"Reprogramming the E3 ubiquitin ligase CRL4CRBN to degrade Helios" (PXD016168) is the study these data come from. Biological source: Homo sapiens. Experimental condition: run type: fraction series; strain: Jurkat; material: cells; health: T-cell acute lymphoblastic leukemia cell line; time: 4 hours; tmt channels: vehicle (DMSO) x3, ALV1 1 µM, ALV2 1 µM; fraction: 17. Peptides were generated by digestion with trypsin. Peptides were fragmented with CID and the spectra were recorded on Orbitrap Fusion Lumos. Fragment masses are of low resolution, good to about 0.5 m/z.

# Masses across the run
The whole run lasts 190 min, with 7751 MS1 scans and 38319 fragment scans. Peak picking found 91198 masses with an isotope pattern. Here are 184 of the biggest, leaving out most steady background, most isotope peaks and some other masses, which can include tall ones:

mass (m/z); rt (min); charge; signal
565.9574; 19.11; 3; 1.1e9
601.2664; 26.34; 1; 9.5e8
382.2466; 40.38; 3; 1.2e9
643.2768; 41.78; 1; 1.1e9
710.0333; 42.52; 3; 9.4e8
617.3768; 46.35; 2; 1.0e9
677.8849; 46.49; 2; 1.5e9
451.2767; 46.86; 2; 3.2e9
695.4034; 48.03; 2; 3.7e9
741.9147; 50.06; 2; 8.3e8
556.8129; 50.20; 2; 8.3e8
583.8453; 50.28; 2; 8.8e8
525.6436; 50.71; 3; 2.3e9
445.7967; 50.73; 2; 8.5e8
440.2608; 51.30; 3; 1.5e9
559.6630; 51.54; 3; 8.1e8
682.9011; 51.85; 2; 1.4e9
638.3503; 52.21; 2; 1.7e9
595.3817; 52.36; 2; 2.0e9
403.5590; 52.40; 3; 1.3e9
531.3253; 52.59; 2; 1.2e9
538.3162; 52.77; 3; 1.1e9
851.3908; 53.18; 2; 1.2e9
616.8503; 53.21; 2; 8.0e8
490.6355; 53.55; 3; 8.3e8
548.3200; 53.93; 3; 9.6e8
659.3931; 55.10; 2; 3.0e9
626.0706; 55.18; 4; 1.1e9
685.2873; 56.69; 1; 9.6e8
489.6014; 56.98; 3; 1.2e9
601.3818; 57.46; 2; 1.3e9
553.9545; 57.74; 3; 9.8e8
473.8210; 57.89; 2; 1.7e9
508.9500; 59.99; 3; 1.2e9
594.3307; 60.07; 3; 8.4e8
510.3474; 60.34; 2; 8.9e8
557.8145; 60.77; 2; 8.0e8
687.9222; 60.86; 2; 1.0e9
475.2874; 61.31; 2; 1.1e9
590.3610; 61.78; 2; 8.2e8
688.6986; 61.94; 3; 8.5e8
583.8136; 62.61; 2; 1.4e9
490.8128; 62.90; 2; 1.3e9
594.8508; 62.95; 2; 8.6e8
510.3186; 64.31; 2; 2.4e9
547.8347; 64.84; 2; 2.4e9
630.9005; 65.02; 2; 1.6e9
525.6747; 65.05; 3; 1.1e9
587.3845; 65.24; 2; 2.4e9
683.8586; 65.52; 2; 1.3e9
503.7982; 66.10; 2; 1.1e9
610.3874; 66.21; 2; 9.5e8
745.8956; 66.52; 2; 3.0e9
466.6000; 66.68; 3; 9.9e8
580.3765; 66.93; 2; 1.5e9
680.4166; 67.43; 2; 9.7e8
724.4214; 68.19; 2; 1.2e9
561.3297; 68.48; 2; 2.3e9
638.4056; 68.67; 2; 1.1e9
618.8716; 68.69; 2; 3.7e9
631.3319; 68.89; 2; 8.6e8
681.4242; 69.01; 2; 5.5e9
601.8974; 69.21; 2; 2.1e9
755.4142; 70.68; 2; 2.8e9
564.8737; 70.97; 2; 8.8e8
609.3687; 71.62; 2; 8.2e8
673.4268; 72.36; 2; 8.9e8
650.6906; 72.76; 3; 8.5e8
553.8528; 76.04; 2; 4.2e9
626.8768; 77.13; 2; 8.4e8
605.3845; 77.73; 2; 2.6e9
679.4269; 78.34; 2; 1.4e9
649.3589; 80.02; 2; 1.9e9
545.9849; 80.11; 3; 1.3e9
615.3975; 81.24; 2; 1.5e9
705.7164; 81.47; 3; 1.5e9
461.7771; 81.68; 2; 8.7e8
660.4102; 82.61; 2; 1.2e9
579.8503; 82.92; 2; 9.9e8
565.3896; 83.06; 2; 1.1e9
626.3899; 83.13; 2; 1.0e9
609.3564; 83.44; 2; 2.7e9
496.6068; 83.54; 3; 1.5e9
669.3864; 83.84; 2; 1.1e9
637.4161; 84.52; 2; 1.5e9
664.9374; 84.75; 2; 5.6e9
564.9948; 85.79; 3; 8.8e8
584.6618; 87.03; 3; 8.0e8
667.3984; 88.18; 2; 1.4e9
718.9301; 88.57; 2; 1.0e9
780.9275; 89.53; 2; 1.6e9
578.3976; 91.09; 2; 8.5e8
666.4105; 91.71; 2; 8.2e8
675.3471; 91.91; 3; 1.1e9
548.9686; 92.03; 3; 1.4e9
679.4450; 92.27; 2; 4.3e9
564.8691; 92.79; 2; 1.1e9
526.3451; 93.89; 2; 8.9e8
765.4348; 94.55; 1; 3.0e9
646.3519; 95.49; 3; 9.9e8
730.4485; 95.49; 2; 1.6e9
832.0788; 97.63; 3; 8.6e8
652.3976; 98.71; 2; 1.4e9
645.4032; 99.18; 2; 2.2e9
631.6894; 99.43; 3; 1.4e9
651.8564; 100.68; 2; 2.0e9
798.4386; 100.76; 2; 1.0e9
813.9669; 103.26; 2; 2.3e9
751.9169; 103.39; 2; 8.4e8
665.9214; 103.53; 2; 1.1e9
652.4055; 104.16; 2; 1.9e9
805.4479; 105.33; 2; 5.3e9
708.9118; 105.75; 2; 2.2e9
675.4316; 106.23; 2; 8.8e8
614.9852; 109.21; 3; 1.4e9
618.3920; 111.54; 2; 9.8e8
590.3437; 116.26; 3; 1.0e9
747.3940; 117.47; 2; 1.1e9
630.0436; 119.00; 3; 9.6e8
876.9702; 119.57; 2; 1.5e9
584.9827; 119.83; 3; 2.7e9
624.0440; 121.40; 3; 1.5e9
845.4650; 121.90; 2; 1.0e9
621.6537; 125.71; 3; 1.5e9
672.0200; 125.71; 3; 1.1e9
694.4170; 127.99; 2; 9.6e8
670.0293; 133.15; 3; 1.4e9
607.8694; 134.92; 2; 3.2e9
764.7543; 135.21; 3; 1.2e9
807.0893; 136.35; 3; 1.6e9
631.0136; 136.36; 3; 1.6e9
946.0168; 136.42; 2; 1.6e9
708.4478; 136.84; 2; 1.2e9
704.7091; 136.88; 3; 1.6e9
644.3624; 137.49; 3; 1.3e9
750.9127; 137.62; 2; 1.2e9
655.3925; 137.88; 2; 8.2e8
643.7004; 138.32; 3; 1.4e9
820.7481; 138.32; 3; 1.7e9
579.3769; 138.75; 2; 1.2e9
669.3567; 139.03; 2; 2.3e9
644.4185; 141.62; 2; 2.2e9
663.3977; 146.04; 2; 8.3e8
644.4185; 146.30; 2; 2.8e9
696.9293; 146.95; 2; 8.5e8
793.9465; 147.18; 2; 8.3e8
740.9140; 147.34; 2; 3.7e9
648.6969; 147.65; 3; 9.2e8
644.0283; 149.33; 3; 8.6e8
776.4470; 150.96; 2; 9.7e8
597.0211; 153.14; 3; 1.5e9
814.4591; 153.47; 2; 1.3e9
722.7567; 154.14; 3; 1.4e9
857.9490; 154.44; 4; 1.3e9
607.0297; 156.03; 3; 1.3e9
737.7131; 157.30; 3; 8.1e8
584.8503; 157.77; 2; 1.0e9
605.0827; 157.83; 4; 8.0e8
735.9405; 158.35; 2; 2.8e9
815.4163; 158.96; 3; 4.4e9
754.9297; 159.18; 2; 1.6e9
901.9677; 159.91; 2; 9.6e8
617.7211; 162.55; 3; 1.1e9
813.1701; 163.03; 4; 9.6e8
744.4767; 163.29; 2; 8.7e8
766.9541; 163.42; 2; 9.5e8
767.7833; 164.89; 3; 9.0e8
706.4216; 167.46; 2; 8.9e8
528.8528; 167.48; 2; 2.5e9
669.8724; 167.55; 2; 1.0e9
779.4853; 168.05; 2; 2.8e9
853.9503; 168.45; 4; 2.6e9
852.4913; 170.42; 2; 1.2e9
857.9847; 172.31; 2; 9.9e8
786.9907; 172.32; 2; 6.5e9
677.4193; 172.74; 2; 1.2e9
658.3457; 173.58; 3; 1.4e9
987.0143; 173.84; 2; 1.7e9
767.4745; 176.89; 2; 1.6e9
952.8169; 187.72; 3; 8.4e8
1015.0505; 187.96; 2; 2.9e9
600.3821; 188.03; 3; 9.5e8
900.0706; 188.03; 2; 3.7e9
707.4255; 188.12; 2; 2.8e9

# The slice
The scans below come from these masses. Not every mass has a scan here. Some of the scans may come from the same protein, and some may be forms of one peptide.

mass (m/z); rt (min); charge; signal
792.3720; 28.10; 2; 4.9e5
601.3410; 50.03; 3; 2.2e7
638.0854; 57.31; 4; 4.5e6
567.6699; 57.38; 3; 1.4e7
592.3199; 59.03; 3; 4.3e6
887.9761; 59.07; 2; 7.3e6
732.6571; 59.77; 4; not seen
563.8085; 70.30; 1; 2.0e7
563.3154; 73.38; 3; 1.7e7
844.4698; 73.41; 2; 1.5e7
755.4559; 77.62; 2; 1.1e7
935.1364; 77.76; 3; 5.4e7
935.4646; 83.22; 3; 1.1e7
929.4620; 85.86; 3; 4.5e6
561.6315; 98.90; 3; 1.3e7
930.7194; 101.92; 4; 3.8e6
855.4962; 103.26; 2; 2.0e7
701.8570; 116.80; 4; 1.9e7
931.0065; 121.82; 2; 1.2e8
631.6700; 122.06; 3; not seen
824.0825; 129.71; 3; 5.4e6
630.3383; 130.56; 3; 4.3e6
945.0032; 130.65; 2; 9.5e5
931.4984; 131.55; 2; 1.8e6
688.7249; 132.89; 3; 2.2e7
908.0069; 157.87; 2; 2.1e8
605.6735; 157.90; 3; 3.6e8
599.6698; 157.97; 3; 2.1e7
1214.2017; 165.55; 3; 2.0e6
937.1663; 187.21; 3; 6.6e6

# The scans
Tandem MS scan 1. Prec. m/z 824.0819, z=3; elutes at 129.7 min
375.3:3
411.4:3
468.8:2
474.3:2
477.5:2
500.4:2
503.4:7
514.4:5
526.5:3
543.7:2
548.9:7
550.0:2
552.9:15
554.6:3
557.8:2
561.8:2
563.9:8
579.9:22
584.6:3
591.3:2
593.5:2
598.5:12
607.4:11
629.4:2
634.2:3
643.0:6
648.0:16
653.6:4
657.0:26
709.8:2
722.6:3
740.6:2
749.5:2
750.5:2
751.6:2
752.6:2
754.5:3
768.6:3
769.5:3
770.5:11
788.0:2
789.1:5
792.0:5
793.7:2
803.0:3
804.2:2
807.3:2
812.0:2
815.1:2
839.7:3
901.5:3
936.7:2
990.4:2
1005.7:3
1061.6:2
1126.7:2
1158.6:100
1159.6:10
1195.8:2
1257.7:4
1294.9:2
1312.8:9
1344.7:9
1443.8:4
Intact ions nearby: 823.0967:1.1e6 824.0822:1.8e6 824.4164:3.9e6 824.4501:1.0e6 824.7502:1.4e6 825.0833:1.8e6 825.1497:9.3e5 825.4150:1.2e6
ID: K(+229.16)PVVDC(+57.02)VVSVPC(+57.02)FYTDAER (0.90) / (+229.16)-KPVVDC(+57.02)VVSVPC(+57.02)FYTDAER (0.10)
Too few site-determining ions to place the modification firmly.
Marked peaks, assuming the first: 1158.6 (y(9)) | 657.0 (b(10) 2+) | 579.9 (y(9) 2+) | 648.0 (b(10)-H2O 2+) | 598.5 (b(9)-H2O 2+) | 607.4 (b(9) 2+) | 1159.6 (y(9) M+1) | 1344.7 (y(11)) | 1312.8 (b(10)) | 563.9 (b(8) 2+) | 514.4 (b(7) 2+) | 1257.7 (y(10)) | 653.6 (b(4)) | 1443.8 (y(12)) | 768.6 (b(5)) | 554.6 (b(3)) | 901.5 (y(7)) | 375.3 (y(3)) | 722.6 (y(12) 2+) | 526.5 (a(3)) | 754.5 (y(6)) | 629.4 (y(10) 2+) | 1294.9 (b(10)-H2O) | 1061.6 (y(8)) | 1195.8 (b(9)-H2O) | 1126.7 (b(8))

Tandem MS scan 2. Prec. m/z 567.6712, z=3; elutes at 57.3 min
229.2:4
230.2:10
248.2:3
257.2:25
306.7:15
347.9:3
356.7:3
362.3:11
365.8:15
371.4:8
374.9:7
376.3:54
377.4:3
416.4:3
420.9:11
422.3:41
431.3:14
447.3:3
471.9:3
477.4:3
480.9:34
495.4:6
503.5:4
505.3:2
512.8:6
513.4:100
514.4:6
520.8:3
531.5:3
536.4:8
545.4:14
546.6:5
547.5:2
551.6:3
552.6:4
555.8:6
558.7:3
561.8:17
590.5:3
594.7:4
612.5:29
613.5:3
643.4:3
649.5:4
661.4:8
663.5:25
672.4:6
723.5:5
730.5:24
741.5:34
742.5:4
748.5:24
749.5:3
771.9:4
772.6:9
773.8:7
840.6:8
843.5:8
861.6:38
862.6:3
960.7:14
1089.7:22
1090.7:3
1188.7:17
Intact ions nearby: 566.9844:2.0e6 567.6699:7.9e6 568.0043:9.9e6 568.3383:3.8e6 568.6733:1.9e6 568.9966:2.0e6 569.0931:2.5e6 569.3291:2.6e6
ID: (+229.16)-SVSSASLVEVHK(+229.16) (0.99)
Marked peaks: 513.4 (y(2)) | 376.3 (y(1)) | 422.3 (b(7)-H2O 2+) | 861.6 (b(7)) | 741.5 (y(4)) | 480.9 (b(8) 2+) | 612.5 (y(3)) | 663.5 (b(11) 2+) | 257.2 (y(2) 2+) | 730.5 (b(6)-H2O) | 748.5 (b(6)) | 1089.7 (b(9)) | 561.8 (prec-H2O 3+) | 1188.7 (b(10)) | 306.7 (y(3) 2+) | 431.3 (b(7) 2+) | 545.4 (b(9) 2+) | 960.7 (b(8)) | 420.9 (y(5) 2+) | 840.6 (y(5)) | 536.4 (b(9)-H2O 2+) | 661.4 (b(5)) | 843.5 (b(7)-H2O) | 374.9 (b(6) 2+) | 514.4 (y(2) M+1) | 495.4 (y(2)-H2O) | 723.5 (y(4)-H2O) | 503.5 (b(3)) | 742.5 (y(4) M+1) | 1090.7 (b(9) M+1) | 862.6 (b(7) M+1) | 377.4 (y(1) M+1) | 477.4 (y(6) 2+) | 471.9 (b(8)-H2O 2+) | 416.4 (b(2)) | 613.5 (y(3) M+1) | 520.8 (y(7) 2+) | 590.5 (b(4)) | 749.5 (b(6) M+1)

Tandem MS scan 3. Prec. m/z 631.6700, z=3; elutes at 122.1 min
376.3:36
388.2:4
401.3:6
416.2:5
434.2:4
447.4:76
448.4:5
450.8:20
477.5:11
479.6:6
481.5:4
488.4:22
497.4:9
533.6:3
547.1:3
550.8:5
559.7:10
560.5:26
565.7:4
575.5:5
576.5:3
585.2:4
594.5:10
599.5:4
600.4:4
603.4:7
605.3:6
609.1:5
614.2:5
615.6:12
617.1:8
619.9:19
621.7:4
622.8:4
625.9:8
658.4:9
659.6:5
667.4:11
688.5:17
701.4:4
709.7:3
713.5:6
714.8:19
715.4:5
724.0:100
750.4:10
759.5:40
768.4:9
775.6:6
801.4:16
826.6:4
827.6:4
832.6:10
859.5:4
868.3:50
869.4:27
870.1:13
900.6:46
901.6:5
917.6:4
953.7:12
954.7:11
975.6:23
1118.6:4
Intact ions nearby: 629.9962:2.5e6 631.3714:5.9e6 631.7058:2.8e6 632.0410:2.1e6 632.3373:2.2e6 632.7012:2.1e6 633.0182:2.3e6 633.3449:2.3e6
ID: (+229.16)-C(+57.02)NEPAVW(+31.99)SQLAK(+229.16) (0.90)
Marked peaks: 724.0 (b(10) 2+) | 447.4 (y(2)) | 900.6 (b(6)) | 759.5 (b(11) 2+) | 376.3 (y(1)) | 560.5 (y(3)) | 975.6 (y(6)-H2O) | 488.4 (y(6)-H2O 2+) | 450.8 (b(6) 2+) | 714.8 (b(10)-H2O 2+) | 688.5 (y(4)) | 801.4 (b(5)) | 667.4 (b(9) 2+) | 559.7 (b(7) 2+) | 750.4 (b(11)-H2O 2+) | 594.5 (b(8)-H2O 2+) | 497.4 (y(6) 2+) | 658.4 (b(9)-H2O 2+) | 603.4 (b(8) 2+) | 605.3 (a(3)) | 775.6 (y(5)) | 901.6 (b(6) M+1) | 448.4 (y(2) M+1) | 1118.6 (b(7))

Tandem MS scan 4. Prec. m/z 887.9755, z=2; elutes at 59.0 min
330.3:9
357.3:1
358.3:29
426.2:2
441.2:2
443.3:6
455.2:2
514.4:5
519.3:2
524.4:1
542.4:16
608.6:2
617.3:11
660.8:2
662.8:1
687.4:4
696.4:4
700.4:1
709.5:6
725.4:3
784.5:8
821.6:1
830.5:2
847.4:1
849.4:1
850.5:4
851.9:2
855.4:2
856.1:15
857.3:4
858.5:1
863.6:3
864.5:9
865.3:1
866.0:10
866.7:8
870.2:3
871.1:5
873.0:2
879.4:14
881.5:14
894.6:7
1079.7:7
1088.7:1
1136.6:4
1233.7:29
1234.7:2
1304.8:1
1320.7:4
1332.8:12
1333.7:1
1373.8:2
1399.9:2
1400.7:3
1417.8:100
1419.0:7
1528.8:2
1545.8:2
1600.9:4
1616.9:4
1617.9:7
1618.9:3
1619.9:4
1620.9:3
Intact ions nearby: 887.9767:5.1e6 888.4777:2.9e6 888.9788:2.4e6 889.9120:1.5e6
ID: (+229.16)-QPSPGPTPPPFPGNR (0.99)
Marked peaks: 1417.8 (y(14)) | 358.3 (b(1)) | 1233.7 (y(12)) | 542.4 (b(3)) | 881.5 (y(8)) | 1332.8 (b(11)) | 617.3 (y(12) 2+) | 330.3 (a(1)) | 864.5 (y(8)-NH3) | 866.7 (a(7)) | 784.5 (y(7)) | 1079.7 (y(10)) | 894.6 (b(7)) | 1419.0 (y(14) M+1) | 443.3 (y(4)) | 709.5 (y(14) 2+) | 514.4 (a(3)) | 1600.9 (b(14)) | 687.4 (y(6)) | 696.4 (b(5)) | 1320.7 (y(13)) | 1136.6 (y(11)) | 863.6 (y(8)-H2O) | 1400.7 (y(14)-NH3) | 1399.9 (y(14)-H2O) | 426.2 (y(4)-NH3) | 1234.7 (y(12) M+1) | 1088.7 (b(9)) | 524.4 (b(3)-H2O) | 865.3 (y(8)-NH3 M+1) | 1333.7 (b(11) M+1)

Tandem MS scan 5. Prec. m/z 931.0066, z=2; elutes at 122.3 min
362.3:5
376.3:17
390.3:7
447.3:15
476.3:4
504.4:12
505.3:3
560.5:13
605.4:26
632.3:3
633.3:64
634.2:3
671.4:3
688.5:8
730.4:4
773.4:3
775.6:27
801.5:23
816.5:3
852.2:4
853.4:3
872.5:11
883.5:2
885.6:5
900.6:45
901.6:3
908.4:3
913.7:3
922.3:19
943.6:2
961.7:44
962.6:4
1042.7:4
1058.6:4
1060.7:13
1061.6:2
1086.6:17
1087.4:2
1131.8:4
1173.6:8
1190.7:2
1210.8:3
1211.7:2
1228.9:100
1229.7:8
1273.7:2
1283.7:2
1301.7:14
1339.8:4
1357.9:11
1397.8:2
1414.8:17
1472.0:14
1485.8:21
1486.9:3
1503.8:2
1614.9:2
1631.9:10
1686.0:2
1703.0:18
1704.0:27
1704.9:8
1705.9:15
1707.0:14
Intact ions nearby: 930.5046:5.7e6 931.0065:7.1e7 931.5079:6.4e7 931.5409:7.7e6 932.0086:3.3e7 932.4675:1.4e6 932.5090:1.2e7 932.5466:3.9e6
Against scan 3, the neutral mass is about 31.99 Da lighter. The peaks in common include that scan's b(5), b(6), y(1), y(2), y(3), y(4) and y(5). Shifted by that mass: that scan's b(7) to 1086.6.
ID: (+229.16)-C(+57.02)NEPAVWSQLAK(+229.16) (0.99)
Marked peaks: 1228.9 (y(9)) | 633.3 (b(3)) | 900.6 (b(6)) | 961.7 (y(6)) | 775.6 (y(5)) | 605.4 (a(3)) | 801.5 (b(5)) | 1485.8 (b(11)) | 922.3 (prec-H2O 2+) | 1414.8 (b(10)) | 376.3 (y(1)) | 1086.6 (b(7)) | 447.3 (y(2)) | 1472.0 (y(11)) | 1301.7 (b(9)) | 560.5 (y(3)) | 1060.7 (y(7)) | 504.4 (b(2)) | 872.5 (a(6)) | 1357.9 (y(10)) | 688.5 (y(4)) | 1173.6 (b(8)) | 1229.7 (y(9) M+1) | 390.3 (b(1)) | 362.3 (a(1)) | 1058.6 (a(7)) | 1339.8 (y(10)-H2O) | 476.3 (a(2)) | 730.4 (b(4)) | 1042.7 (y(7)-H2O) | 1131.8 (y(8)) | 962.6 (y(6) M+1) | 1210.8 (y(9)-H2O) | 634.2 (b(3) M+1) | 773.4 (a(5)) | 505.3 (b(2) M+1) | 901.6 (b(6) M+1) | 1486.9 (b(11) M+1) | 1061.6 (y(7) M+1) | 1397.8 (b(10)-NH3) | 1273.7 (a(9)) | 1283.7 (b(9)-H2O) | 943.6 (y(6)-H2O) | 883.5 (b(6)-NH3)

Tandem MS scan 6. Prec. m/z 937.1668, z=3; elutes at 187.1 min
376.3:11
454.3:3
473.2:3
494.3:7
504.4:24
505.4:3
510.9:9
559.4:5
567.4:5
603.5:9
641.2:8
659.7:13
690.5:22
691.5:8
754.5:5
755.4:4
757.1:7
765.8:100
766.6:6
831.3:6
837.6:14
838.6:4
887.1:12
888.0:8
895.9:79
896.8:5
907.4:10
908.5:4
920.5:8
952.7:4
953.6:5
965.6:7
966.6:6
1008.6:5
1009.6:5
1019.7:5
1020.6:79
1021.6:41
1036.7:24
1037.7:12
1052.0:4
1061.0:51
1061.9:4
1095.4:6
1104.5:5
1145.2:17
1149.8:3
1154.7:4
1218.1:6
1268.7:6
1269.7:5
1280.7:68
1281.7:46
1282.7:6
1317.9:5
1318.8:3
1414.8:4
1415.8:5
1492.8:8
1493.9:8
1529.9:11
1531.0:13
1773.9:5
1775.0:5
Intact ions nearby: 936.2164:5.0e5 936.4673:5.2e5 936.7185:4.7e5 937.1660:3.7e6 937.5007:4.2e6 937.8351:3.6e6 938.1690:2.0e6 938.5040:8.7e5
ID: (+229.16)-YSSPQDLPYPDPAIAQFSVQK(+229.16) (0.99)
Marked peaks: 765.8 (y(12) 2+) | 895.9 (y(14) 2+) | 1020.6 (b(7)) | 1280.7 (b(9)) | 1061.0 (b(17) 2+) | 1281.7 (b(9) M+1) | 1021.6 (b(7) M+1) | 504.4 (y(2)) | 1036.7 (y(7)) | 690.5 (y(4)) | 837.6 (y(5)) | 659.7 (y(10) 2+) | 1037.7 (y(7) M+1) | 376.3 (y(1)) | 1529.9 (y(12)) | 907.4 (b(6)) | 510.9 (b(7) 2+) | 603.5 (y(3)) | 641.2 (b(9) 2+) | 691.5 (y(4) M+1) | 1492.8 (b(11)) | 1493.9 (b(11) M+1) | 965.6 (y(6)) | 1317.9 (y(10)) | 1775.0 (b(14) M+1) | 567.4 (b(3)) | 1773.9 (b(14)) | 1009.6 (y(16) 2+) | 1019.7 (y(7)-NH3) | 908.5 (b(6) M+1) | 838.6 (y(5) M+1) | 1414.8 (y(11)-H2O) | 1318.8 (y(10) M+1) | 1149.8 (y(8)) | 505.4 (y(2) M+1)

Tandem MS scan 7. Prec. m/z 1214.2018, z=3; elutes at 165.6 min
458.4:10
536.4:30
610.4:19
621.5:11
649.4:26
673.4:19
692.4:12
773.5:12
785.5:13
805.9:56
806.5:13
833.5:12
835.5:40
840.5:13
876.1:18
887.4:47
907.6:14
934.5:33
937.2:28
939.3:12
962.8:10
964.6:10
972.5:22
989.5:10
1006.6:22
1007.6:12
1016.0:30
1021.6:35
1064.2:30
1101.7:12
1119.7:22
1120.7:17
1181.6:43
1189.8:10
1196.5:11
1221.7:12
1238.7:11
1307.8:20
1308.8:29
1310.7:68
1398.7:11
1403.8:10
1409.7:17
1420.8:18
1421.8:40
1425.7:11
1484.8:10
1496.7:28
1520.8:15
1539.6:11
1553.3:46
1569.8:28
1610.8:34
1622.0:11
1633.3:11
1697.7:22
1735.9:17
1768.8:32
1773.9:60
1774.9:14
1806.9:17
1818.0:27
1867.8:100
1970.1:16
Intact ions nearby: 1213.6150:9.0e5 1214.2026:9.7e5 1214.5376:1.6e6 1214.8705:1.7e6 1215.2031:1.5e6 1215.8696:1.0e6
ID: (+229.16)-SEQVC(+57.02)TSC(+57.02)EDNASAVGFC(+57.02)VEC(+57.02)GEWLC(+57.02)K(+229.16) (0.99)
Marked peaks: 1867.8 (b(15)) | 1773.9 (y(12)) | 805.9 (b(12) 2+) | 887.4 (y(12) 2+) | 1553.3 (b(25) 2+) | 1181.6 (y(7) or b(8)) | 835.5 (y(4)) | 1021.6 (y(6) or b(7)) | 1610.8 (b(12)) | 934.5 (b(6) or b(15) 2+) | 1768.8 (b(14)) | 1016.0 (y(15) 2+) | 536.4 (y(2)) | 1496.7 (b(24) 2+) | 937.2 (y(13) 2+) | 1569.8 (y(10)) | 649.4 (y(3)) | 1697.7 (b(13)) | 972.5 (y(14) 2+) | 673.4 (b(4)) | 876.1 (b(14)-H2O 2+) | 1409.7 (y(9)) | 1774.9 (y(12) M+1) | 840.5 (b(13)-H2O 2+) | 785.5 (y(10) 2+) | 833.5 (b(5)) | 1221.7 (b(20)-H2O 2+ or y(19)-H2O 2+) | 1425.7 (b(10)) | 1539.6 (b(11)) | 1633.3 (b(26) 2+) | 1484.8 (y(23) 2+) | 964.6 (y(5)) | 1403.8 (b(23) 2+)

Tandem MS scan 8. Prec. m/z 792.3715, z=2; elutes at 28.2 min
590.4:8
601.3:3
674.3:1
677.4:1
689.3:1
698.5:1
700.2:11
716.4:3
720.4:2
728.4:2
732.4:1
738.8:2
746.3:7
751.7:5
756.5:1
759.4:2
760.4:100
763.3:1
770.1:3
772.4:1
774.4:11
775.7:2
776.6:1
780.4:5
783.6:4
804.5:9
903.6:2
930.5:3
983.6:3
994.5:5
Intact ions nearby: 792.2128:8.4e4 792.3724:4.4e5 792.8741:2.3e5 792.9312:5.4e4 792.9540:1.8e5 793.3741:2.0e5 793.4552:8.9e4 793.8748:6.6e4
ID: (+229.16)-MNDVDVSGTM(+15.99)NR (0.65)
Marked peaks: 804.5 (b(5)) | 590.4 (b(3)) | 780.4 (y(7)) | 994.5 (y(9)) | 783.6 (prec-H2O 2+) | 903.6 (b(6))

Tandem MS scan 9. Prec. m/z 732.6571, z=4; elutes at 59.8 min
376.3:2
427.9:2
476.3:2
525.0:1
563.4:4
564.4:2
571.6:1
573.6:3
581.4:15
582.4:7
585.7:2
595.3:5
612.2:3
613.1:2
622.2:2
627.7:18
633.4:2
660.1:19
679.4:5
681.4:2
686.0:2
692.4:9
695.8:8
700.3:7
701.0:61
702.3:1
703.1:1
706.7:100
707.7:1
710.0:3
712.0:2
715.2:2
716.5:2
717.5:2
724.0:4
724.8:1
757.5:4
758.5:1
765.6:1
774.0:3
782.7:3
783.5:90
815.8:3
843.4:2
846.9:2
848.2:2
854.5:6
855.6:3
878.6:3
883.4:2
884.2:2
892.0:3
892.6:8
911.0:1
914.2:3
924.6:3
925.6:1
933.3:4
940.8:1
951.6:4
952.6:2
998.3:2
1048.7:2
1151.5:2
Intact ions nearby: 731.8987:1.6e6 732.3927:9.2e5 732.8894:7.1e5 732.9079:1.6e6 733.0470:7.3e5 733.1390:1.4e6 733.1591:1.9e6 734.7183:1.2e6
ID: (+229.16)-SGPRPPLPPDRPSAGAPPPPPPSTSIR (0.99)
Marked peaks: 783.5 (b(13)-H2O 2+ or b(22)-H2O 3+) | 692.4 (b(19) 3+) | 854.5 (y(8)) | 757.5 (y(7)) | 951.6 (y(9)) | 563.4 (y(5)) | 855.6 (y(8) M+1) | 952.6 (y(9) M+1) | 476.3 (y(4)) | 564.4 (y(5) M+1) | 758.5 (y(7) M+1)

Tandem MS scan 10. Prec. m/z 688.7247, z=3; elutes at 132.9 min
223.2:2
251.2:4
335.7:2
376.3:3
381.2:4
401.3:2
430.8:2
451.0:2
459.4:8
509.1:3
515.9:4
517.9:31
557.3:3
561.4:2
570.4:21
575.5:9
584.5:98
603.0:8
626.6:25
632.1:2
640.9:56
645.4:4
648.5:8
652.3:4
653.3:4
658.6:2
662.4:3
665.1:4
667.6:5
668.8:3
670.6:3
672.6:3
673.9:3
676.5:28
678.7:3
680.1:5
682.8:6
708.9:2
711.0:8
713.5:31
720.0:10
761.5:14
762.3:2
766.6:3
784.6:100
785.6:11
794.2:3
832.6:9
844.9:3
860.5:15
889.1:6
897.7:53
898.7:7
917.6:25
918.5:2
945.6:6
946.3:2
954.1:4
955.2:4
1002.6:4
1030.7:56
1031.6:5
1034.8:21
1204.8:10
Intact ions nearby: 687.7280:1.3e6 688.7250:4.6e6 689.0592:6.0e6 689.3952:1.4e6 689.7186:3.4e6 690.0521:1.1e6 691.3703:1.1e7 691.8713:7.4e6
ID: (+229.16)-GNSC(+57.02)LVGLHIASPQLLR (0.99)
Marked peaks: 784.6 (y(7)) | 584.5 (b(9) 2+) | 1030.7 (b(8)) | 640.9 (b(10) 2+) | 897.7 (y(8)) | 713.5 (y(6)) | 517.9 (y(9) 2+) | 676.5 (b(11) 2+) | 917.6 (b(7)) | 626.6 (y(5)) | 1034.8 (y(9)) | 860.5 (b(6)) | 761.5 (b(5)) | 785.6 (y(7) M+1) | 720.0 (b(12) 2+) | 1204.8 (y(11)) | 575.5 (b(9)-H2O 2+) | 459.4 (b(7) 2+) | 711.0 (b(12)-H2O 2+) | 603.0 (y(11) 2+) | 648.5 (b(4)) | 898.7 (y(8) M+1) | 889.1 (b(15) 2+) | 945.6 (b(16) 2+) | 1031.6 (b(8) M+1) | 515.9 (b(8) 2+) | 766.6 (y(7)-H2O) | 918.5 (b(7) M+1)

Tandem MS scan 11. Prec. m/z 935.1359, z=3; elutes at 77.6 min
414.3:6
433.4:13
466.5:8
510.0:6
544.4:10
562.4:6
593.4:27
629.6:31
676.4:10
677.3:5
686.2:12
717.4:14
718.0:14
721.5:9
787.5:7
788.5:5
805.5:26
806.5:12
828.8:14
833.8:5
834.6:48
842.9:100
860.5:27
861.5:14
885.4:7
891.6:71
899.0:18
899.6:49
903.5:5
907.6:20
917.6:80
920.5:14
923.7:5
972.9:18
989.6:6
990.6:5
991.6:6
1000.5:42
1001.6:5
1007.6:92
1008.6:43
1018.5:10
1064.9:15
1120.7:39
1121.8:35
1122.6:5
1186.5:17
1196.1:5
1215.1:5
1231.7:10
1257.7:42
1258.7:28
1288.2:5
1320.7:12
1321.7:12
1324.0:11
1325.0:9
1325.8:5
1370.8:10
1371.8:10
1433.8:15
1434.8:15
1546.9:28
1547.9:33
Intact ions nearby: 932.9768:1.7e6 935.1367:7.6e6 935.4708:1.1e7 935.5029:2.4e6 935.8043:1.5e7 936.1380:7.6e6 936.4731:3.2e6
ID: (+229.16)-IAC(+57.02)NGDASSSQIIHISDENEGK(+229.16) (0.99)
Marked peaks: 842.9 (b(14) 2+) | 1007.6 (y(7)) | 1008.6 (y(7) M+1) | 1257.7 (y(9)) | 1000.5 (b(17) 2+ or b(8)-H2O) | 1120.7 (y(8)) | 1547.9 (b(13) M+1) | 629.6 (y(9) 2+) | 1546.9 (b(13)) | 1258.7 (y(9) M+1) | 860.5 (b(6)) | 805.5 (y(5)) | 899.0 (b(15) 2+) | 972.9 (y(16) 2+) | 1186.5 (b(20) 2+ or y(20)-H2O 2+) | 1434.8 (b(12) M+1) | 1433.8 (b(12)) | 1064.9 (b(18) 2+) | 861.5 (b(6) M+1) | 920.5 (y(6)) | 717.4 (b(12) 2+) | 433.4 (y(2)) | 686.2 (y(10) 2+) | 1321.7 (b(11) M+1) | 1320.7 (b(11)) | 676.4 (y(4)) | 1018.5 (b(8)) | 1371.8 (y(10) M+1) | 1370.8 (y(10)) | 544.4 (y(3)-H2O) | 466.5 (b(7) 2+) | 787.5 (y(5)-H2O) | 510.0 (b(8) 2+) | 989.6 (y(7)-H2O) | 414.3 (b(2)) | 562.4 (y(3)) | 677.3 (y(4) M+1)

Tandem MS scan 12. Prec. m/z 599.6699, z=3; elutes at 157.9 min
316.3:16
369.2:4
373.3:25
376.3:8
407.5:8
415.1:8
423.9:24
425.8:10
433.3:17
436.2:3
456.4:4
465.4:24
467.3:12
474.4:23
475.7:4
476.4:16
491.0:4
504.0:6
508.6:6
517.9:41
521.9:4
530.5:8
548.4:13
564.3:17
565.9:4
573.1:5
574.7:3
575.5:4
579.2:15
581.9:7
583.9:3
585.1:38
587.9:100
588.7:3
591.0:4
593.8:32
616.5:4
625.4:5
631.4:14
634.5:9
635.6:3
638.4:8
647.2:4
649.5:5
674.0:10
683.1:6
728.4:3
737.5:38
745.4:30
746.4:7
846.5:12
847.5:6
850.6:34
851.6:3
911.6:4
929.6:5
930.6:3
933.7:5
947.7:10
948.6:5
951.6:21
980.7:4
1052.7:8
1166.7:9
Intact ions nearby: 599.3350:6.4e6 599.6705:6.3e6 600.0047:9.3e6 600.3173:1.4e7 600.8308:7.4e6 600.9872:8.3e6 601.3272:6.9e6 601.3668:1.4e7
ID: (+229.16)-FFNVLTTNT(-18.01)DGK(+229.16) (0.70) / (+229.16)-FFNVLTTNTD(-18.01)GK(+229.16) (0.15)
Too few site-determining ions to place the modification firmly.
Marked peaks, assuming the first: 517.9 (b(7)-H2O 2+) | 737.5 (b(4)) | 850.6 (b(5)) | 593.8 (prec-H2O 3+) | 745.4 (y(5)) | 373.3 (y(5) 2+) | 423.9 (y(6) 2+) | 465.4 (y(7)-H2O 2+) | 474.4 (y(7) 2+) | 951.6 (b(6)) | 433.3 (y(2)) | 316.3 (y(4) 2+) | 476.4 (b(6) 2+) | 631.4 (y(4)) | 548.4 (y(3)) | 846.5 (y(6)) | 467.3 (b(6)-H2O 2+) | 947.7 (y(7)) | 674.0 (b(10)-H2O 2+) | 1166.7 (b(8)) | 1052.7 (b(7)) | 638.4 (b(3)) | 376.3 (y(1)) | 746.4 (y(5) M+1) | 847.5 (y(6) M+1) | 625.4 (b(9) 2+) | 948.6 (y(7) M+1) | 933.7 (b(6)-H2O) | 521.9 (y(8)-H2O 2+) | 616.5 (b(9)-H2O 2+) | 728.4 (y(5)-NH3) | 583.9 (b(8) 2+) | 851.6 (b(5) M+1)

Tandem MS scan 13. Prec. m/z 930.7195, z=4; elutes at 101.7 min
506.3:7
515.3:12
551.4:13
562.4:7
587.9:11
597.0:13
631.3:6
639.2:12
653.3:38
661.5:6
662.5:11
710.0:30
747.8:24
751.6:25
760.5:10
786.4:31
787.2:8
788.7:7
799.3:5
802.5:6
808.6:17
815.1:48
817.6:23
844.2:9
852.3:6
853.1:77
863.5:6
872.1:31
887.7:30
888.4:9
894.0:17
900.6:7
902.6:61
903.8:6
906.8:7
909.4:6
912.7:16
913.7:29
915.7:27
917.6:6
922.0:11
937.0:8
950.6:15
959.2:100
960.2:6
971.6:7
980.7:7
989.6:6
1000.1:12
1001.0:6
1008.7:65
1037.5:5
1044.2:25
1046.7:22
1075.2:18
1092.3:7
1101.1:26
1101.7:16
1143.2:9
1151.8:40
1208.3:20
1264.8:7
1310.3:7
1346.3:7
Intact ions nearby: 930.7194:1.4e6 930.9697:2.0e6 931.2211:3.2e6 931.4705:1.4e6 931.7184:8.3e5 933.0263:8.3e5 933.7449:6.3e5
ID: (+229.16)-QIC(+57.02)C(+57.02)HTYLLTNAVSSNGPSGNDTPEELRK(+229.16) (0.98)
Marked peaks: 959.2 (y(16) 2+) | 853.1 (b(12) 2+) | 1008.7 (y(17) 2+) | 902.6 (b(13) 2+) | 815.1 (y(13) 2+) | 1151.8 (y(20) 2+) | 653.3 (b(8) 2+) | 786.4 (y(12) 2+) | 872.1 (y(14) 2+) | 710.0 (b(9) 2+) | 915.7 (y(15) 2+) | 1101.1 (y(19) 2+) | 1044.2 (y(18) 2+) | 817.6 (b(11) 2+) | 1046.7 (b(16) 2+) | 1208.3 (y(21) 2+) | 1075.2 (b(17) 2+) | 1101.7 (y(7)) | 597.0 (b(7) 2+) | 551.4 (y(7) 2+) | 515.3 (b(6) 2+ or y(2)-NH3) | 760.5 (b(10) 2+) | 937.0 (b(14)-H2O 2+) | 1264.8 (y(22) 2+) | 1346.3 (y(23) 2+) | 1310.3 (b(22) 2+) | 631.3 (b(3)) | 989.6 (b(15) 2+) | 1037.5 (b(16)-H2O 2+)

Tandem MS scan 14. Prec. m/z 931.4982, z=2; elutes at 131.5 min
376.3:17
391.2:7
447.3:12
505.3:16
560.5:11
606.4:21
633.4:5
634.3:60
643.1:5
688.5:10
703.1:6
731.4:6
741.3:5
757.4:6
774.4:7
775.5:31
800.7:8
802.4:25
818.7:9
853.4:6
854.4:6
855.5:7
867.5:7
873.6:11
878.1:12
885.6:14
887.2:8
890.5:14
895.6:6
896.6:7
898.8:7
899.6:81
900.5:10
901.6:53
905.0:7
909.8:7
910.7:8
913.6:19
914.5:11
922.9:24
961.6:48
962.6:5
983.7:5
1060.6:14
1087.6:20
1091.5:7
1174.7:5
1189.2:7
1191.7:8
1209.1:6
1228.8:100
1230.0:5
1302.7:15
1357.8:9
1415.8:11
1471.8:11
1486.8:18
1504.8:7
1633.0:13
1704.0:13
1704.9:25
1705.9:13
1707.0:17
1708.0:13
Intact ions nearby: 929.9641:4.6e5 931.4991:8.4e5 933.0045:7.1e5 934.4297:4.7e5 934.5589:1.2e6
Against scan 5, the neutral mass is about 0.98 Da heavier. Recurring here: scan 5's y(2), y(3), y(4), y(5), y(6), y(7), y(9) and y(10).
ID: (+229.16)-C(+57.02)N(+0.98)EPAVWSQLAK(+229.16) (0.99)
Marked peaks: 1228.8 (y(9)) | 634.3 (b(3)) | 901.6 (b(6)) | 961.6 (y(6)) | 775.5 (y(5)) | 802.4 (b(5)) | 922.9 (prec-H2O 2+) | 606.4 (a(3)) | 1087.6 (b(7)) | 1486.8 (b(11)) | 376.3 (y(1)) | 505.3 (b(2)) | 1302.7 (b(9)) | 1060.6 (y(7)) | 447.3 (y(2)) | 1415.8 (b(10)) | 560.5 (y(3)) | 688.5 (y(4)) | 1357.8 (y(10)) | 774.4 (a(5)) | 731.4 (b(4)) | 1230.0 (y(9) M+1) | 1174.7 (b(8)) | 962.6 (y(6) M+1)

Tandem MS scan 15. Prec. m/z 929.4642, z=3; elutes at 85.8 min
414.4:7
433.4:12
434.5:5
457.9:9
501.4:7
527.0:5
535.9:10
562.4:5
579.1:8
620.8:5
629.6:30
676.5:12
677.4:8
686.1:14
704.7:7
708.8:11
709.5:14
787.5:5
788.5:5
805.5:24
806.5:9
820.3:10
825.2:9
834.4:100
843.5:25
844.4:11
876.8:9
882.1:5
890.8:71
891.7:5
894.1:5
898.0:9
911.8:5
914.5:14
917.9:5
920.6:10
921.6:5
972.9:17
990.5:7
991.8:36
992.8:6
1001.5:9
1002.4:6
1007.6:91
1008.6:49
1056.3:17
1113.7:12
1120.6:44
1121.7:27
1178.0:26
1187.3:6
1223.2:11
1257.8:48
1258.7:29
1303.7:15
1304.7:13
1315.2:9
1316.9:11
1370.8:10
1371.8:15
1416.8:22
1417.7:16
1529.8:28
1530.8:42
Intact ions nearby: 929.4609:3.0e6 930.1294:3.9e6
Compared with scan 11, the neutral mass is about 17.02 Da lighter. The peaks in common include that scan's y(6), y(7), y(8), y(9), y(9) 2+, y(10), y(10) 2+ and y(16) 2+. Shifted by that mass, divided by the ion's charge: scan 11's b(6) to 843.5, b(8) to 1001.5, b(8) 2+ to 501.4, b(11) to 1303.7, b(12) to 1416.8.
ID: (+229.16)-IAC(+57.02)N(-17.03)GDASSSQIIHISDENEGK(+229.16) (0.70)
Marked peaks: 834.4 (b(14) 2+) | 1007.6 (y(7)) | 890.8 (b(15) 2+) | 1008.6 (y(7) M+1) | 1257.8 (y(9)) | 1120.6 (y(8)) | 991.8 (b(17) 2+) | 629.6 (y(9) 2+) | 1258.7 (y(9) M+1) | 1529.8 (b(13)) | 1121.7 (y(8) M+1) | 843.5 (b(6)) | 805.5 (y(5)) | 1416.8 (b(12)) | 1056.3 (b(18) 2+) | 972.9 (y(16) 2+) | 1417.7 (b(12) M+1) | 1303.7 (b(11)) | 686.1 (y(10) 2+) | 914.5 (b(7)) | 1304.7 (b(11) M+1) | 433.4 (y(2)) | 676.5 (y(4)) | 844.4 (b(6) M+1) | 708.8 (b(12) 2+) | 920.6 (y(6)) | 1370.8 (y(10)) | 825.2 (b(14)-H2O 2+) | 1001.5 (b(8)) | 990.5 (y(7)-NH3) | 414.4 (b(2)) | 501.4 (b(8) 2+) | 1002.4 (b(8) M+1) | 1187.3 (y(20) 2+) | 788.5 (y(5)-NH3) | 562.4 (y(3)) | 921.6 (y(6) M+1) | 787.5 (y(5)-H2O) | 434.5 (y(2) M+1)

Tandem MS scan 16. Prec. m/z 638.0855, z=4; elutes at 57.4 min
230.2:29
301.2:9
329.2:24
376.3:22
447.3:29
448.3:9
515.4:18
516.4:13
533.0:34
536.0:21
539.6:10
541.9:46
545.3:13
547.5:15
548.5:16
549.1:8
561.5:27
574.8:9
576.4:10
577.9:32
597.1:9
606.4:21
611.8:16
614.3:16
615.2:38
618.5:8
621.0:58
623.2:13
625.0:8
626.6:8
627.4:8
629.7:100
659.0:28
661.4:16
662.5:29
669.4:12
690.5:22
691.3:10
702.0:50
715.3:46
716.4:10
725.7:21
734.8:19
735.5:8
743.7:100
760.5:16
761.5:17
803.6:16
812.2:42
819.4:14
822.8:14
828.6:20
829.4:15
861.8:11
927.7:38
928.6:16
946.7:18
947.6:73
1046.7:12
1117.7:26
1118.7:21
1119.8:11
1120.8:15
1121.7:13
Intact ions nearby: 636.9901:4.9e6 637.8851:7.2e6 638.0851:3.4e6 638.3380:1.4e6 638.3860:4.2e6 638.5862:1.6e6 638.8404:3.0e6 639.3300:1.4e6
ID: (+229.16)-LSN(+0.98)GLLVHGPQC(+57.02)HSENEAK(+229.16) (0.95)
Marked peaks: 743.7 (y(11) 2+) | 621.0 (b(15) 3+) | 702.0 (b(17) 3+) | 715.3 (y(10) 2+) | 541.9 (y(12) 3+) | 812.2 (y(12) 2+) | 927.7 (b(7)) | 533.0 (b(8) 2+) | 577.9 (b(14) 3+) | 447.3 (y(2)) | 561.5 (b(9) 2+) | 690.5 (y(4)) | 376.3 (y(1)) | 828.6 (b(6)) | 928.6 (b(7) M+1) | 819.4 (y(5)) | 545.3 (b(3)) | 1046.7 (b(8)-H2O) | 576.4 (y(3)) | 691.3 (y(4) M+1) | 448.3 (y(2) M+1) | 549.1 (b(13) 3+)

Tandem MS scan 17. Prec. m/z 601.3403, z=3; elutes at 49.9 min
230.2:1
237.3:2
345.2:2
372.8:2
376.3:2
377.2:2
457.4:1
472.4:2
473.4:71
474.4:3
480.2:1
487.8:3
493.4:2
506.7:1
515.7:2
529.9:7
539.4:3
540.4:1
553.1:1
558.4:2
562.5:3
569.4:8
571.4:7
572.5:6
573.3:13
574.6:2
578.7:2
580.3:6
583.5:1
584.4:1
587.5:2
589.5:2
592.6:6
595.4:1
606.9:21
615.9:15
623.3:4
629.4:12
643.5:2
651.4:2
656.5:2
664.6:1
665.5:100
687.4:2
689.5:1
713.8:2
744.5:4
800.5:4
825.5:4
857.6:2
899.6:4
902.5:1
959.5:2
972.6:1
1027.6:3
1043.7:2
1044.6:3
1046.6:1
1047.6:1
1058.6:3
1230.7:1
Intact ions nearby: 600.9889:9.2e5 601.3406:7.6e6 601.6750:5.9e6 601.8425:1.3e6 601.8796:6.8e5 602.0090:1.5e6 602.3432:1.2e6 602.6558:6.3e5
ID: (+229.16)-QVTN(+0.98)GGDGVTAVPK(+229.16) (0.95)
Marked peaks: 665.5 (b(12) 2+) | 473.4 (y(2)) | 606.9 (b(11)-H2O 2+) | 615.9 (b(11) 2+) | 571.4 (b(10)-H2O 2+) | 529.9 (b(9) 2+) | 580.3 (b(10) 2+) | 744.5 (y(5)) | 825.5 (y(6)-H2O) | 1058.6 (b(9)) | 474.4 (y(2) M+1) | 376.3 (y(1)) | 643.5 (y(4)) | 959.5 (b(8))

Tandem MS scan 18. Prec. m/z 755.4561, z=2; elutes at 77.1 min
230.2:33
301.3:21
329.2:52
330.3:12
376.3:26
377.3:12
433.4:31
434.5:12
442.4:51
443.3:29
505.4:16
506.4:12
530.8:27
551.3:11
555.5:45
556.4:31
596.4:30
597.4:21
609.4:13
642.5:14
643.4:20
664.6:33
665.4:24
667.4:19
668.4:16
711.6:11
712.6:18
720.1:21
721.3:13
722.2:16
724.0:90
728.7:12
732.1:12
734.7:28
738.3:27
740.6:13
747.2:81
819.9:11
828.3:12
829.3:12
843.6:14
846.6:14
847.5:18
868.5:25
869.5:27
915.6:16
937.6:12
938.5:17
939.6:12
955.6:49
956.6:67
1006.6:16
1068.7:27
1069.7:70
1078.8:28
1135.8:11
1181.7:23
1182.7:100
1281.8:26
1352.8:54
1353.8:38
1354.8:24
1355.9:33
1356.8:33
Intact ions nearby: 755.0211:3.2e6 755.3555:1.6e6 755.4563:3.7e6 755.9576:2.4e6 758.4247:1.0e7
ID: (+229.16)-VIISNSAYGK(+229.16) (0.99)
Marked peaks: 329.2 (b(1)) | 442.4 (b(2)) | 955.6 (y(7)) | 555.5 (b(3)) | 433.4 (y(2)) | 596.4 (y(3)) | 1068.7 (y(8)) | 376.3 (y(1)) | 868.5 (y(6)) | 1181.7 (y(9)) | 301.3 (a(1)) | 667.4 (y(4)) | 938.5 (y(7)-NH3) | 843.6 (b(6)) | 642.5 (b(4)) | 939.6 (y(7)-NH3 M+1) | 937.6 (y(7)-H2O) | 434.5 (y(2) M+1)

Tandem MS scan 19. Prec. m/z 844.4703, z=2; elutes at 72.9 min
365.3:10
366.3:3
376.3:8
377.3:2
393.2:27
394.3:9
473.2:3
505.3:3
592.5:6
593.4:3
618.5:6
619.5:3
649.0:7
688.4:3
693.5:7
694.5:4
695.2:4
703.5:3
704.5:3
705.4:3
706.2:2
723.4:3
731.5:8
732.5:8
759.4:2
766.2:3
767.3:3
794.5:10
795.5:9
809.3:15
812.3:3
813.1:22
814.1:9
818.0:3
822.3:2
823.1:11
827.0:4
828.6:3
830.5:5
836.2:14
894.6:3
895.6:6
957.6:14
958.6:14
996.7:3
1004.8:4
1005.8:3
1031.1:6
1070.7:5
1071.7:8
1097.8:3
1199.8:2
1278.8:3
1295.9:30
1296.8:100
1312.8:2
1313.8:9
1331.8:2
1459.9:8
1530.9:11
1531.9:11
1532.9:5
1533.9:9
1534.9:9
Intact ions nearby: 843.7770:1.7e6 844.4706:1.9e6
ID: (+229.16)-YPQIYTTSEK(+229.16) (0.99)
Marked peaks: 1295.9 (y(9)) | 393.2 (b(1)) | 957.6 (y(6)) | 794.5 (y(5)) | 365.3 (a(1)) | 394.3 (b(1) M+1) | 731.5 (b(4)) | 376.3 (y(1)) | 693.5 (y(4)) | 618.5 (b(3)) | 592.5 (y(3)) | 1070.7 (y(7)) | 894.6 (b(5)) | 1278.8 (y(9)-NH3) | 703.5 (a(4)) | 505.3 (y(2)) | 1312.8 (b(9)) | 377.3 (y(1) M+1)

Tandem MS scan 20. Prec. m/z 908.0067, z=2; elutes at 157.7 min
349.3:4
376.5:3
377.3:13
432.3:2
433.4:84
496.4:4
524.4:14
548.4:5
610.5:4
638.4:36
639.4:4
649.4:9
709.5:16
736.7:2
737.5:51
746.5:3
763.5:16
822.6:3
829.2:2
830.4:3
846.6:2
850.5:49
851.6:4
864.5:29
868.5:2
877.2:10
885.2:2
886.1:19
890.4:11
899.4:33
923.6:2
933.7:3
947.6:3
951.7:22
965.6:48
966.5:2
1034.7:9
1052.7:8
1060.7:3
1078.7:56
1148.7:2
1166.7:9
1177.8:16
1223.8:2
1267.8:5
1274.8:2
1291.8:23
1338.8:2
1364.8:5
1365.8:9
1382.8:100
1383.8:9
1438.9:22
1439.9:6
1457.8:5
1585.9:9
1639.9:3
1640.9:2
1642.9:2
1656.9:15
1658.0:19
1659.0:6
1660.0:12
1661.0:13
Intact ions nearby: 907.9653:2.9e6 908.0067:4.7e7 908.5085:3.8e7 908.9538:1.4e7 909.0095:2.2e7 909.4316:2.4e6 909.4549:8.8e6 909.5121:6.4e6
ID: (+229.16)-FFNVLTTNTDGK(+229.16) (0.99)
Marked peaks: 1382.8 (b(10)) | 433.4 (y(2)) | 1078.7 (y(8)) | 737.5 (b(4)) | 850.5 (b(5)) | 965.6 (y(7)) | 638.4 (b(3)) | 899.4 (prec-H2O 2+) | 864.5 (y(6)) | 1291.8 (y(10)) | 951.7 (b(6)) | 1438.9 (y(11)) | 763.5 (y(5)) | 709.5 (a(4)) | 1177.8 (y(9)) | 524.4 (b(2)) | 377.3 (b(1)) | 649.4 (y(4)) | 1365.8 (b(10)-NH3) | 1166.7 (b(8)) | 1034.7 (b(7)-H2O) | 1383.8 (b(10) M+1) | 1052.7 (b(7)) | 1364.8 (b(10)-H2O) | 548.4 (y(3)) | 1267.8 (b(9)) | 349.3 (a(1)) | 496.4 (a(2)) | 610.5 (a(3)) | 639.4 (b(3) M+1) | 851.6 (b(5) M+1) | 933.7 (b(6)-H2O) | 822.6 (a(5)) | 1060.7 (y(8)-H2O) | 947.6 (y(7)-H2O) | 376.5 (y(1)) | 746.5 (y(5)-NH3) | 923.6 (a(6)) | 1274.8 (y(10)-NH3) | 966.5 (y(7) M+1) | 1148.7 (b(8)-H2O) | 846.6 (y(6)-H2O)

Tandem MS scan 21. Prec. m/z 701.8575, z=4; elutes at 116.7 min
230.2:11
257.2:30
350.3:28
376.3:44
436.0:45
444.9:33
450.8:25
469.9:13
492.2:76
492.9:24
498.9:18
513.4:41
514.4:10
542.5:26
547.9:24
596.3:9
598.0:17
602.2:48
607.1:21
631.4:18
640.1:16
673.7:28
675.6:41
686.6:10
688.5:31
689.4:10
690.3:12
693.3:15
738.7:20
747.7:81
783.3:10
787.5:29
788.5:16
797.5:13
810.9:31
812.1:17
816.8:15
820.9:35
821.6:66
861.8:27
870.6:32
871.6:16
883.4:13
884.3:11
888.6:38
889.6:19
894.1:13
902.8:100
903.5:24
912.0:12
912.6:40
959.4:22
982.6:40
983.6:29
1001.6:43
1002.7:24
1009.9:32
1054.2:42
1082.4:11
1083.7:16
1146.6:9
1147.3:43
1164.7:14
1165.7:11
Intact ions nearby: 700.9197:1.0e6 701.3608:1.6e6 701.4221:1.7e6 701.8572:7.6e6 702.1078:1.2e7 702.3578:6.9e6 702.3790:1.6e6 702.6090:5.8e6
ID: (+229.16)-SWQGVTIYFSGHETPGEGEHK(+229.16) (0.99)
Marked peaks: 902.8 (y(14) 2+) | 747.7 (y(12) 2+) | 602.2 (y(14) 3+) | 376.3 (y(1)) | 1001.6 (b(7)) | 513.4 (y(2)) | 675.6 (y(10) 2+) | 982.6 (y(7)) | 888.6 (b(6)) | 820.9 (y(13) 2+) | 870.6 (b(6)-H2O) | 1009.9 (y(16) 2+) | 688.5 (b(4)) | 257.2 (y(2) 2+) | 787.5 (b(5)) | 673.7 (y(16) 3+) | 350.3 (y(4) 2+) | 861.8 (b(13) 2+) | 542.5 (y(8) 2+) | 450.8 (y(10) 3+) | 1002.7 (b(7) M+1) | 547.9 (y(13) 3+) | 959.4 (y(15) 2+) | 889.6 (b(6) M+1) | 631.4 (b(3)) | 498.9 (y(12) 3+) | 812.1 (y(13)-H2O 2+) | 788.5 (b(5) M+1) | 1083.7 (y(8)) | 640.1 (y(15) 3+) | 871.6 (b(6)-H2O M+1) | 1164.7 (b(8)) | 469.9 (y(11) 3+) | 912.0 (b(14) 2+) | 1082.4 (b(18) 2+) | 1165.7 (b(8) M+1) | 514.4 (y(2) M+1) | 689.4 (b(4) M+1) | 1146.6 (b(19) 2+ or b(8)-H2O)

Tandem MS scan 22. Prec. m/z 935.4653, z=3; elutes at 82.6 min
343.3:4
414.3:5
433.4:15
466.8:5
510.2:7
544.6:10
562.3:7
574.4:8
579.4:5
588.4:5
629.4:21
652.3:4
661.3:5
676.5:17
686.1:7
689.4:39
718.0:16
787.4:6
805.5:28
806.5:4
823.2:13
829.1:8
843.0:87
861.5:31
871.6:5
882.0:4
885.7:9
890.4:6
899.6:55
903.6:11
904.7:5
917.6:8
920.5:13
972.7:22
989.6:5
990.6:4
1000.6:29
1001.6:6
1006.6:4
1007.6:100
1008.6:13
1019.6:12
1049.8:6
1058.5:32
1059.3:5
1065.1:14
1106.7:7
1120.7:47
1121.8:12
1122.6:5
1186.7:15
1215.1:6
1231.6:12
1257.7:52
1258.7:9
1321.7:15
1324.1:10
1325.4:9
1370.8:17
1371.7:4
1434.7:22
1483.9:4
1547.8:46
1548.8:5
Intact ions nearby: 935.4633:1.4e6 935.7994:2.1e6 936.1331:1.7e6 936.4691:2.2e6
Relative to scan 11, this peptide measures about 0.99 Da heavier. Shared peaks include that scan's y(6), y(7), y(8), y(9), y(9) 2+, y(10), y(10) 2+ and y(16) 2+.
ID: (+229.16)-IAC(+57.02)N(+0.98)GDASSSQIIHISDENEGK(+229.16) (0.99)
Marked peaks: 1007.6 (y(7)) | 843.0 (b(14) 2+) | 899.6 (b(15) 2+) | 1257.7 (y(9)) | 1120.7 (y(8)) | 1547.8 (b(13)) | 689.4 (b(4)) | 1058.5 (y(18) 2+) | 861.5 (b(6)) | 1000.6 (b(17) 2+) | 805.5 (y(5)) | 1434.7 (b(12)) | 972.7 (y(16) 2+) | 629.4 (y(9) 2+) | 676.5 (y(4)) | 1370.8 (y(10)) | 718.0 (b(12) 2+) | 1321.7 (b(11)) | 433.4 (y(2)) | 1186.7 (b(20) 2+) | 1065.1 (b(18) 2+) | 920.5 (y(6)) | 1008.6 (y(7) M+1) | 1231.6 (y(21) 2+) | 1121.8 (y(8) M+1) | 1019.6 (b(8)) | 1258.7 (y(9) M+1) | 574.4 (b(3)) | 686.1 (y(10) 2+) | 1106.7 (b(9)) | 562.3 (y(3)) | 1049.8 (y(18)-H2O 2+) | 1215.1 (b(21) 2+) | 414.3 (b(2)) | 466.8 (b(7) 2+) | 989.6 (y(7)-H2O) | 1548.8 (b(13) M+1) | 1371.7 (y(10) M+1) | 1483.9 (y(11)) | 343.3 (b(1))

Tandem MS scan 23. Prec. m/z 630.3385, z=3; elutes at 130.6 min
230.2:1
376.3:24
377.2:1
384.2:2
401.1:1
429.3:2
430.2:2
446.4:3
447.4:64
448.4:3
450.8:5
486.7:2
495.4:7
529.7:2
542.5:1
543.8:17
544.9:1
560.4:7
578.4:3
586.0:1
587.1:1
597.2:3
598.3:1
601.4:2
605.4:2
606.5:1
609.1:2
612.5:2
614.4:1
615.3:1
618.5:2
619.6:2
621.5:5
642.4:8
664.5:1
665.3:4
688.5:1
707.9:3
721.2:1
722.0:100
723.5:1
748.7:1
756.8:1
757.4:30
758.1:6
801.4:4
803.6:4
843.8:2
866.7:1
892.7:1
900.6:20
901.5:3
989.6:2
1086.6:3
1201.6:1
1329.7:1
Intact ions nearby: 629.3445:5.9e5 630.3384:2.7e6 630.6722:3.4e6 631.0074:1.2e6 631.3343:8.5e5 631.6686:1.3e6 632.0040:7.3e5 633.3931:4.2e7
Against scan 5, this peptide measures about 28.00 Da heavier. Recurring here: that scan's b(5), b(6), b(7), y(1), y(2) and y(3). Moved by the same mass: that scan's b(8) to 1201.6, b(9) to 1329.7, y(5) to 803.6, y(6) to 989.6.
ID: (+229.16)-C(+57.02)NEPAVWS(+27.99)QLAK(+229.16) (0.90)
Marked peaks: 722.0 (b(10) 2+) | 447.4 (y(2)) | 757.4 (b(11) 2+) | 376.3 (y(1)) | 900.6 (b(6)) | 543.8 (b(7) 2+) | 560.4 (y(3)) | 495.4 (y(6) 2+) | 450.8 (b(6) 2+) | 665.3 (b(9) 2+) | 803.6 (y(5)) | 801.4 (b(5)) | 1086.6 (b(7)) | 448.4 (y(2) M+1) | 901.5 (b(6) M+1) | 605.4 (a(3)) | 601.4 (b(8) 2+) | 989.6 (y(6)) | 377.2 (y(1) M+1) | 1201.6 (b(8)) | 1329.7 (b(9))

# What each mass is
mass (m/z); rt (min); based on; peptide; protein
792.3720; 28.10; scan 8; (+229.16)-MNDVDVSGTM(+15.99)NR (uncertain); HSPA4, if the peptide is right
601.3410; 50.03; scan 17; (+229.16)-QVTN(+0.98)GGDGVTAVPK(+229.16); NBAS
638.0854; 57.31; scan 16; (+229.16)-LSN(+0.98)GLLVHGPQC(+57.02)HSENEAK(+229.16); XRN1
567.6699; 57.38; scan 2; (+229.16)-SVSSASLVEVHK(+229.16); HSPA4
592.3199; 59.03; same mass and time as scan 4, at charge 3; (+229.16)-QPSPGPTPPPFPGNR; WIPF1
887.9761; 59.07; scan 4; (+229.16)-QPSPGPTPPPFPGNR; WIPF1
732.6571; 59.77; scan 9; (+229.16)-SGPRPPLPPDRPSAGAPPPPPPSTSIR; WIPF1
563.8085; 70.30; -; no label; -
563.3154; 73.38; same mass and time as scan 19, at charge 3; (+229.16)-YPQIYTTSEK(+229.16); ATAD2
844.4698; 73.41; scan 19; (+229.16)-YPQIYTTSEK(+229.16); ATAD2
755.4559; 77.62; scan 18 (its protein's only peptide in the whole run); (+229.16)-VIISNSAYGK(+229.16); GTPBP6 (rests on one peptide)
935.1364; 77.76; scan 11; (+229.16)-IAC(+57.02)NGDASSSQIIHISDENEGK(+229.16); ATAD2
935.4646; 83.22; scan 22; (+229.16)-IAC(+57.02)N(+0.98)GDASSSQIIHISDENEGK(+229.16); ATAD2
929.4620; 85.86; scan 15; (+229.16)-IAC(+57.02)N(-17.03)GDASSSQIIHISDENEGK(+229.16) (uncertain); ATAD2, if the peptide is right
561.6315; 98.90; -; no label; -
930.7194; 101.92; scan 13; (+229.16)-QIC(+57.02)C(+57.02)HTYLLTNAVSSNGPSGNDTPEELRK(+229.16); HLTF
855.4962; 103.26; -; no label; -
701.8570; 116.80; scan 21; (+229.16)-SWQGVTIYFSGHETPGEGEHK(+229.16); XRN1
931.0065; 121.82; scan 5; (+229.16)-C(+57.02)NEPAVWSQLAK(+229.16); CLTC
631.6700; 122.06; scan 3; (+229.16)-C(+57.02)NEPAVW(+31.99)SQLAK(+229.16); CLTC
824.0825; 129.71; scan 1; K(+229.16)PVVDC(+57.02)VVSVPC(+57.02)FYTDAER (site uncertain); HSPA4
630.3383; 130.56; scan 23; (+229.16)-C(+57.02)NEPAVWS(+27.99)QLAK(+229.16); CLTC
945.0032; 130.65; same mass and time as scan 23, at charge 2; (+229.16)-C(+57.02)NEPAVWS(+27.99)QLAK(+229.16); CLTC
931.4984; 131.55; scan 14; (+229.16)-C(+57.02)N(+0.98)EPAVWSQLAK(+229.16); CLTC
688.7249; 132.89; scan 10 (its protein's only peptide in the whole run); (+229.16)-GNSC(+57.02)LVGLHIASPQLLR; ZNF839 (rests on one peptide)
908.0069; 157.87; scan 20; (+229.16)-FFNVLTTNTDGK(+229.16); GGH
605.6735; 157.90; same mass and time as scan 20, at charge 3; (+229.16)-FFNVLTTNTDGK(+229.16); GGH
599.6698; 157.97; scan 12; (+229.16)-FFNVLTTNT(-18.01)DGK(+229.16) (site uncertain); GGH
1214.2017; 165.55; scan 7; (+229.16)-SEQVC(+57.02)TSC(+57.02)EDNASAVGFC(+57.02)VEC(+57.02)GEWLC(+57.02)K(+229.16); TRIM33
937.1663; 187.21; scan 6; (+229.16)-YSSPQDLPYPDPAIAQFSVQK(+229.16); HSPA4

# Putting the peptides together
- Scans 1, 2 and 6: 3 peptides of Heat shock 70 kDa protein 4 (HSPA4, P34932). These scans cover residues 135-153, 446-466 and 491-502 of its 840 residues. Scan 8 may belong here too.
- Scans 4 and 9: 2 peptides of WAS/WASL-interacting protein family member 1 (WIPF1, O43516). These scans cover residues 212-226 and 412-438 of its 503 residues.
- Scans 11, 19 and 22: 2 peptides of ATPase family AAA domain-containing protein 2 (ATAD2, Q6PL18). These scans cover residues 655-664 and 1268-1289 of its 1390 residues. Scan 15 may belong here too.
- Scans 16 and 21: 2 peptides of 5'-3' exoribonuclease 1 (XRN1, Q8IZH2). These scans cover residues 160-180 and 1476-1494 of its 1706 residues.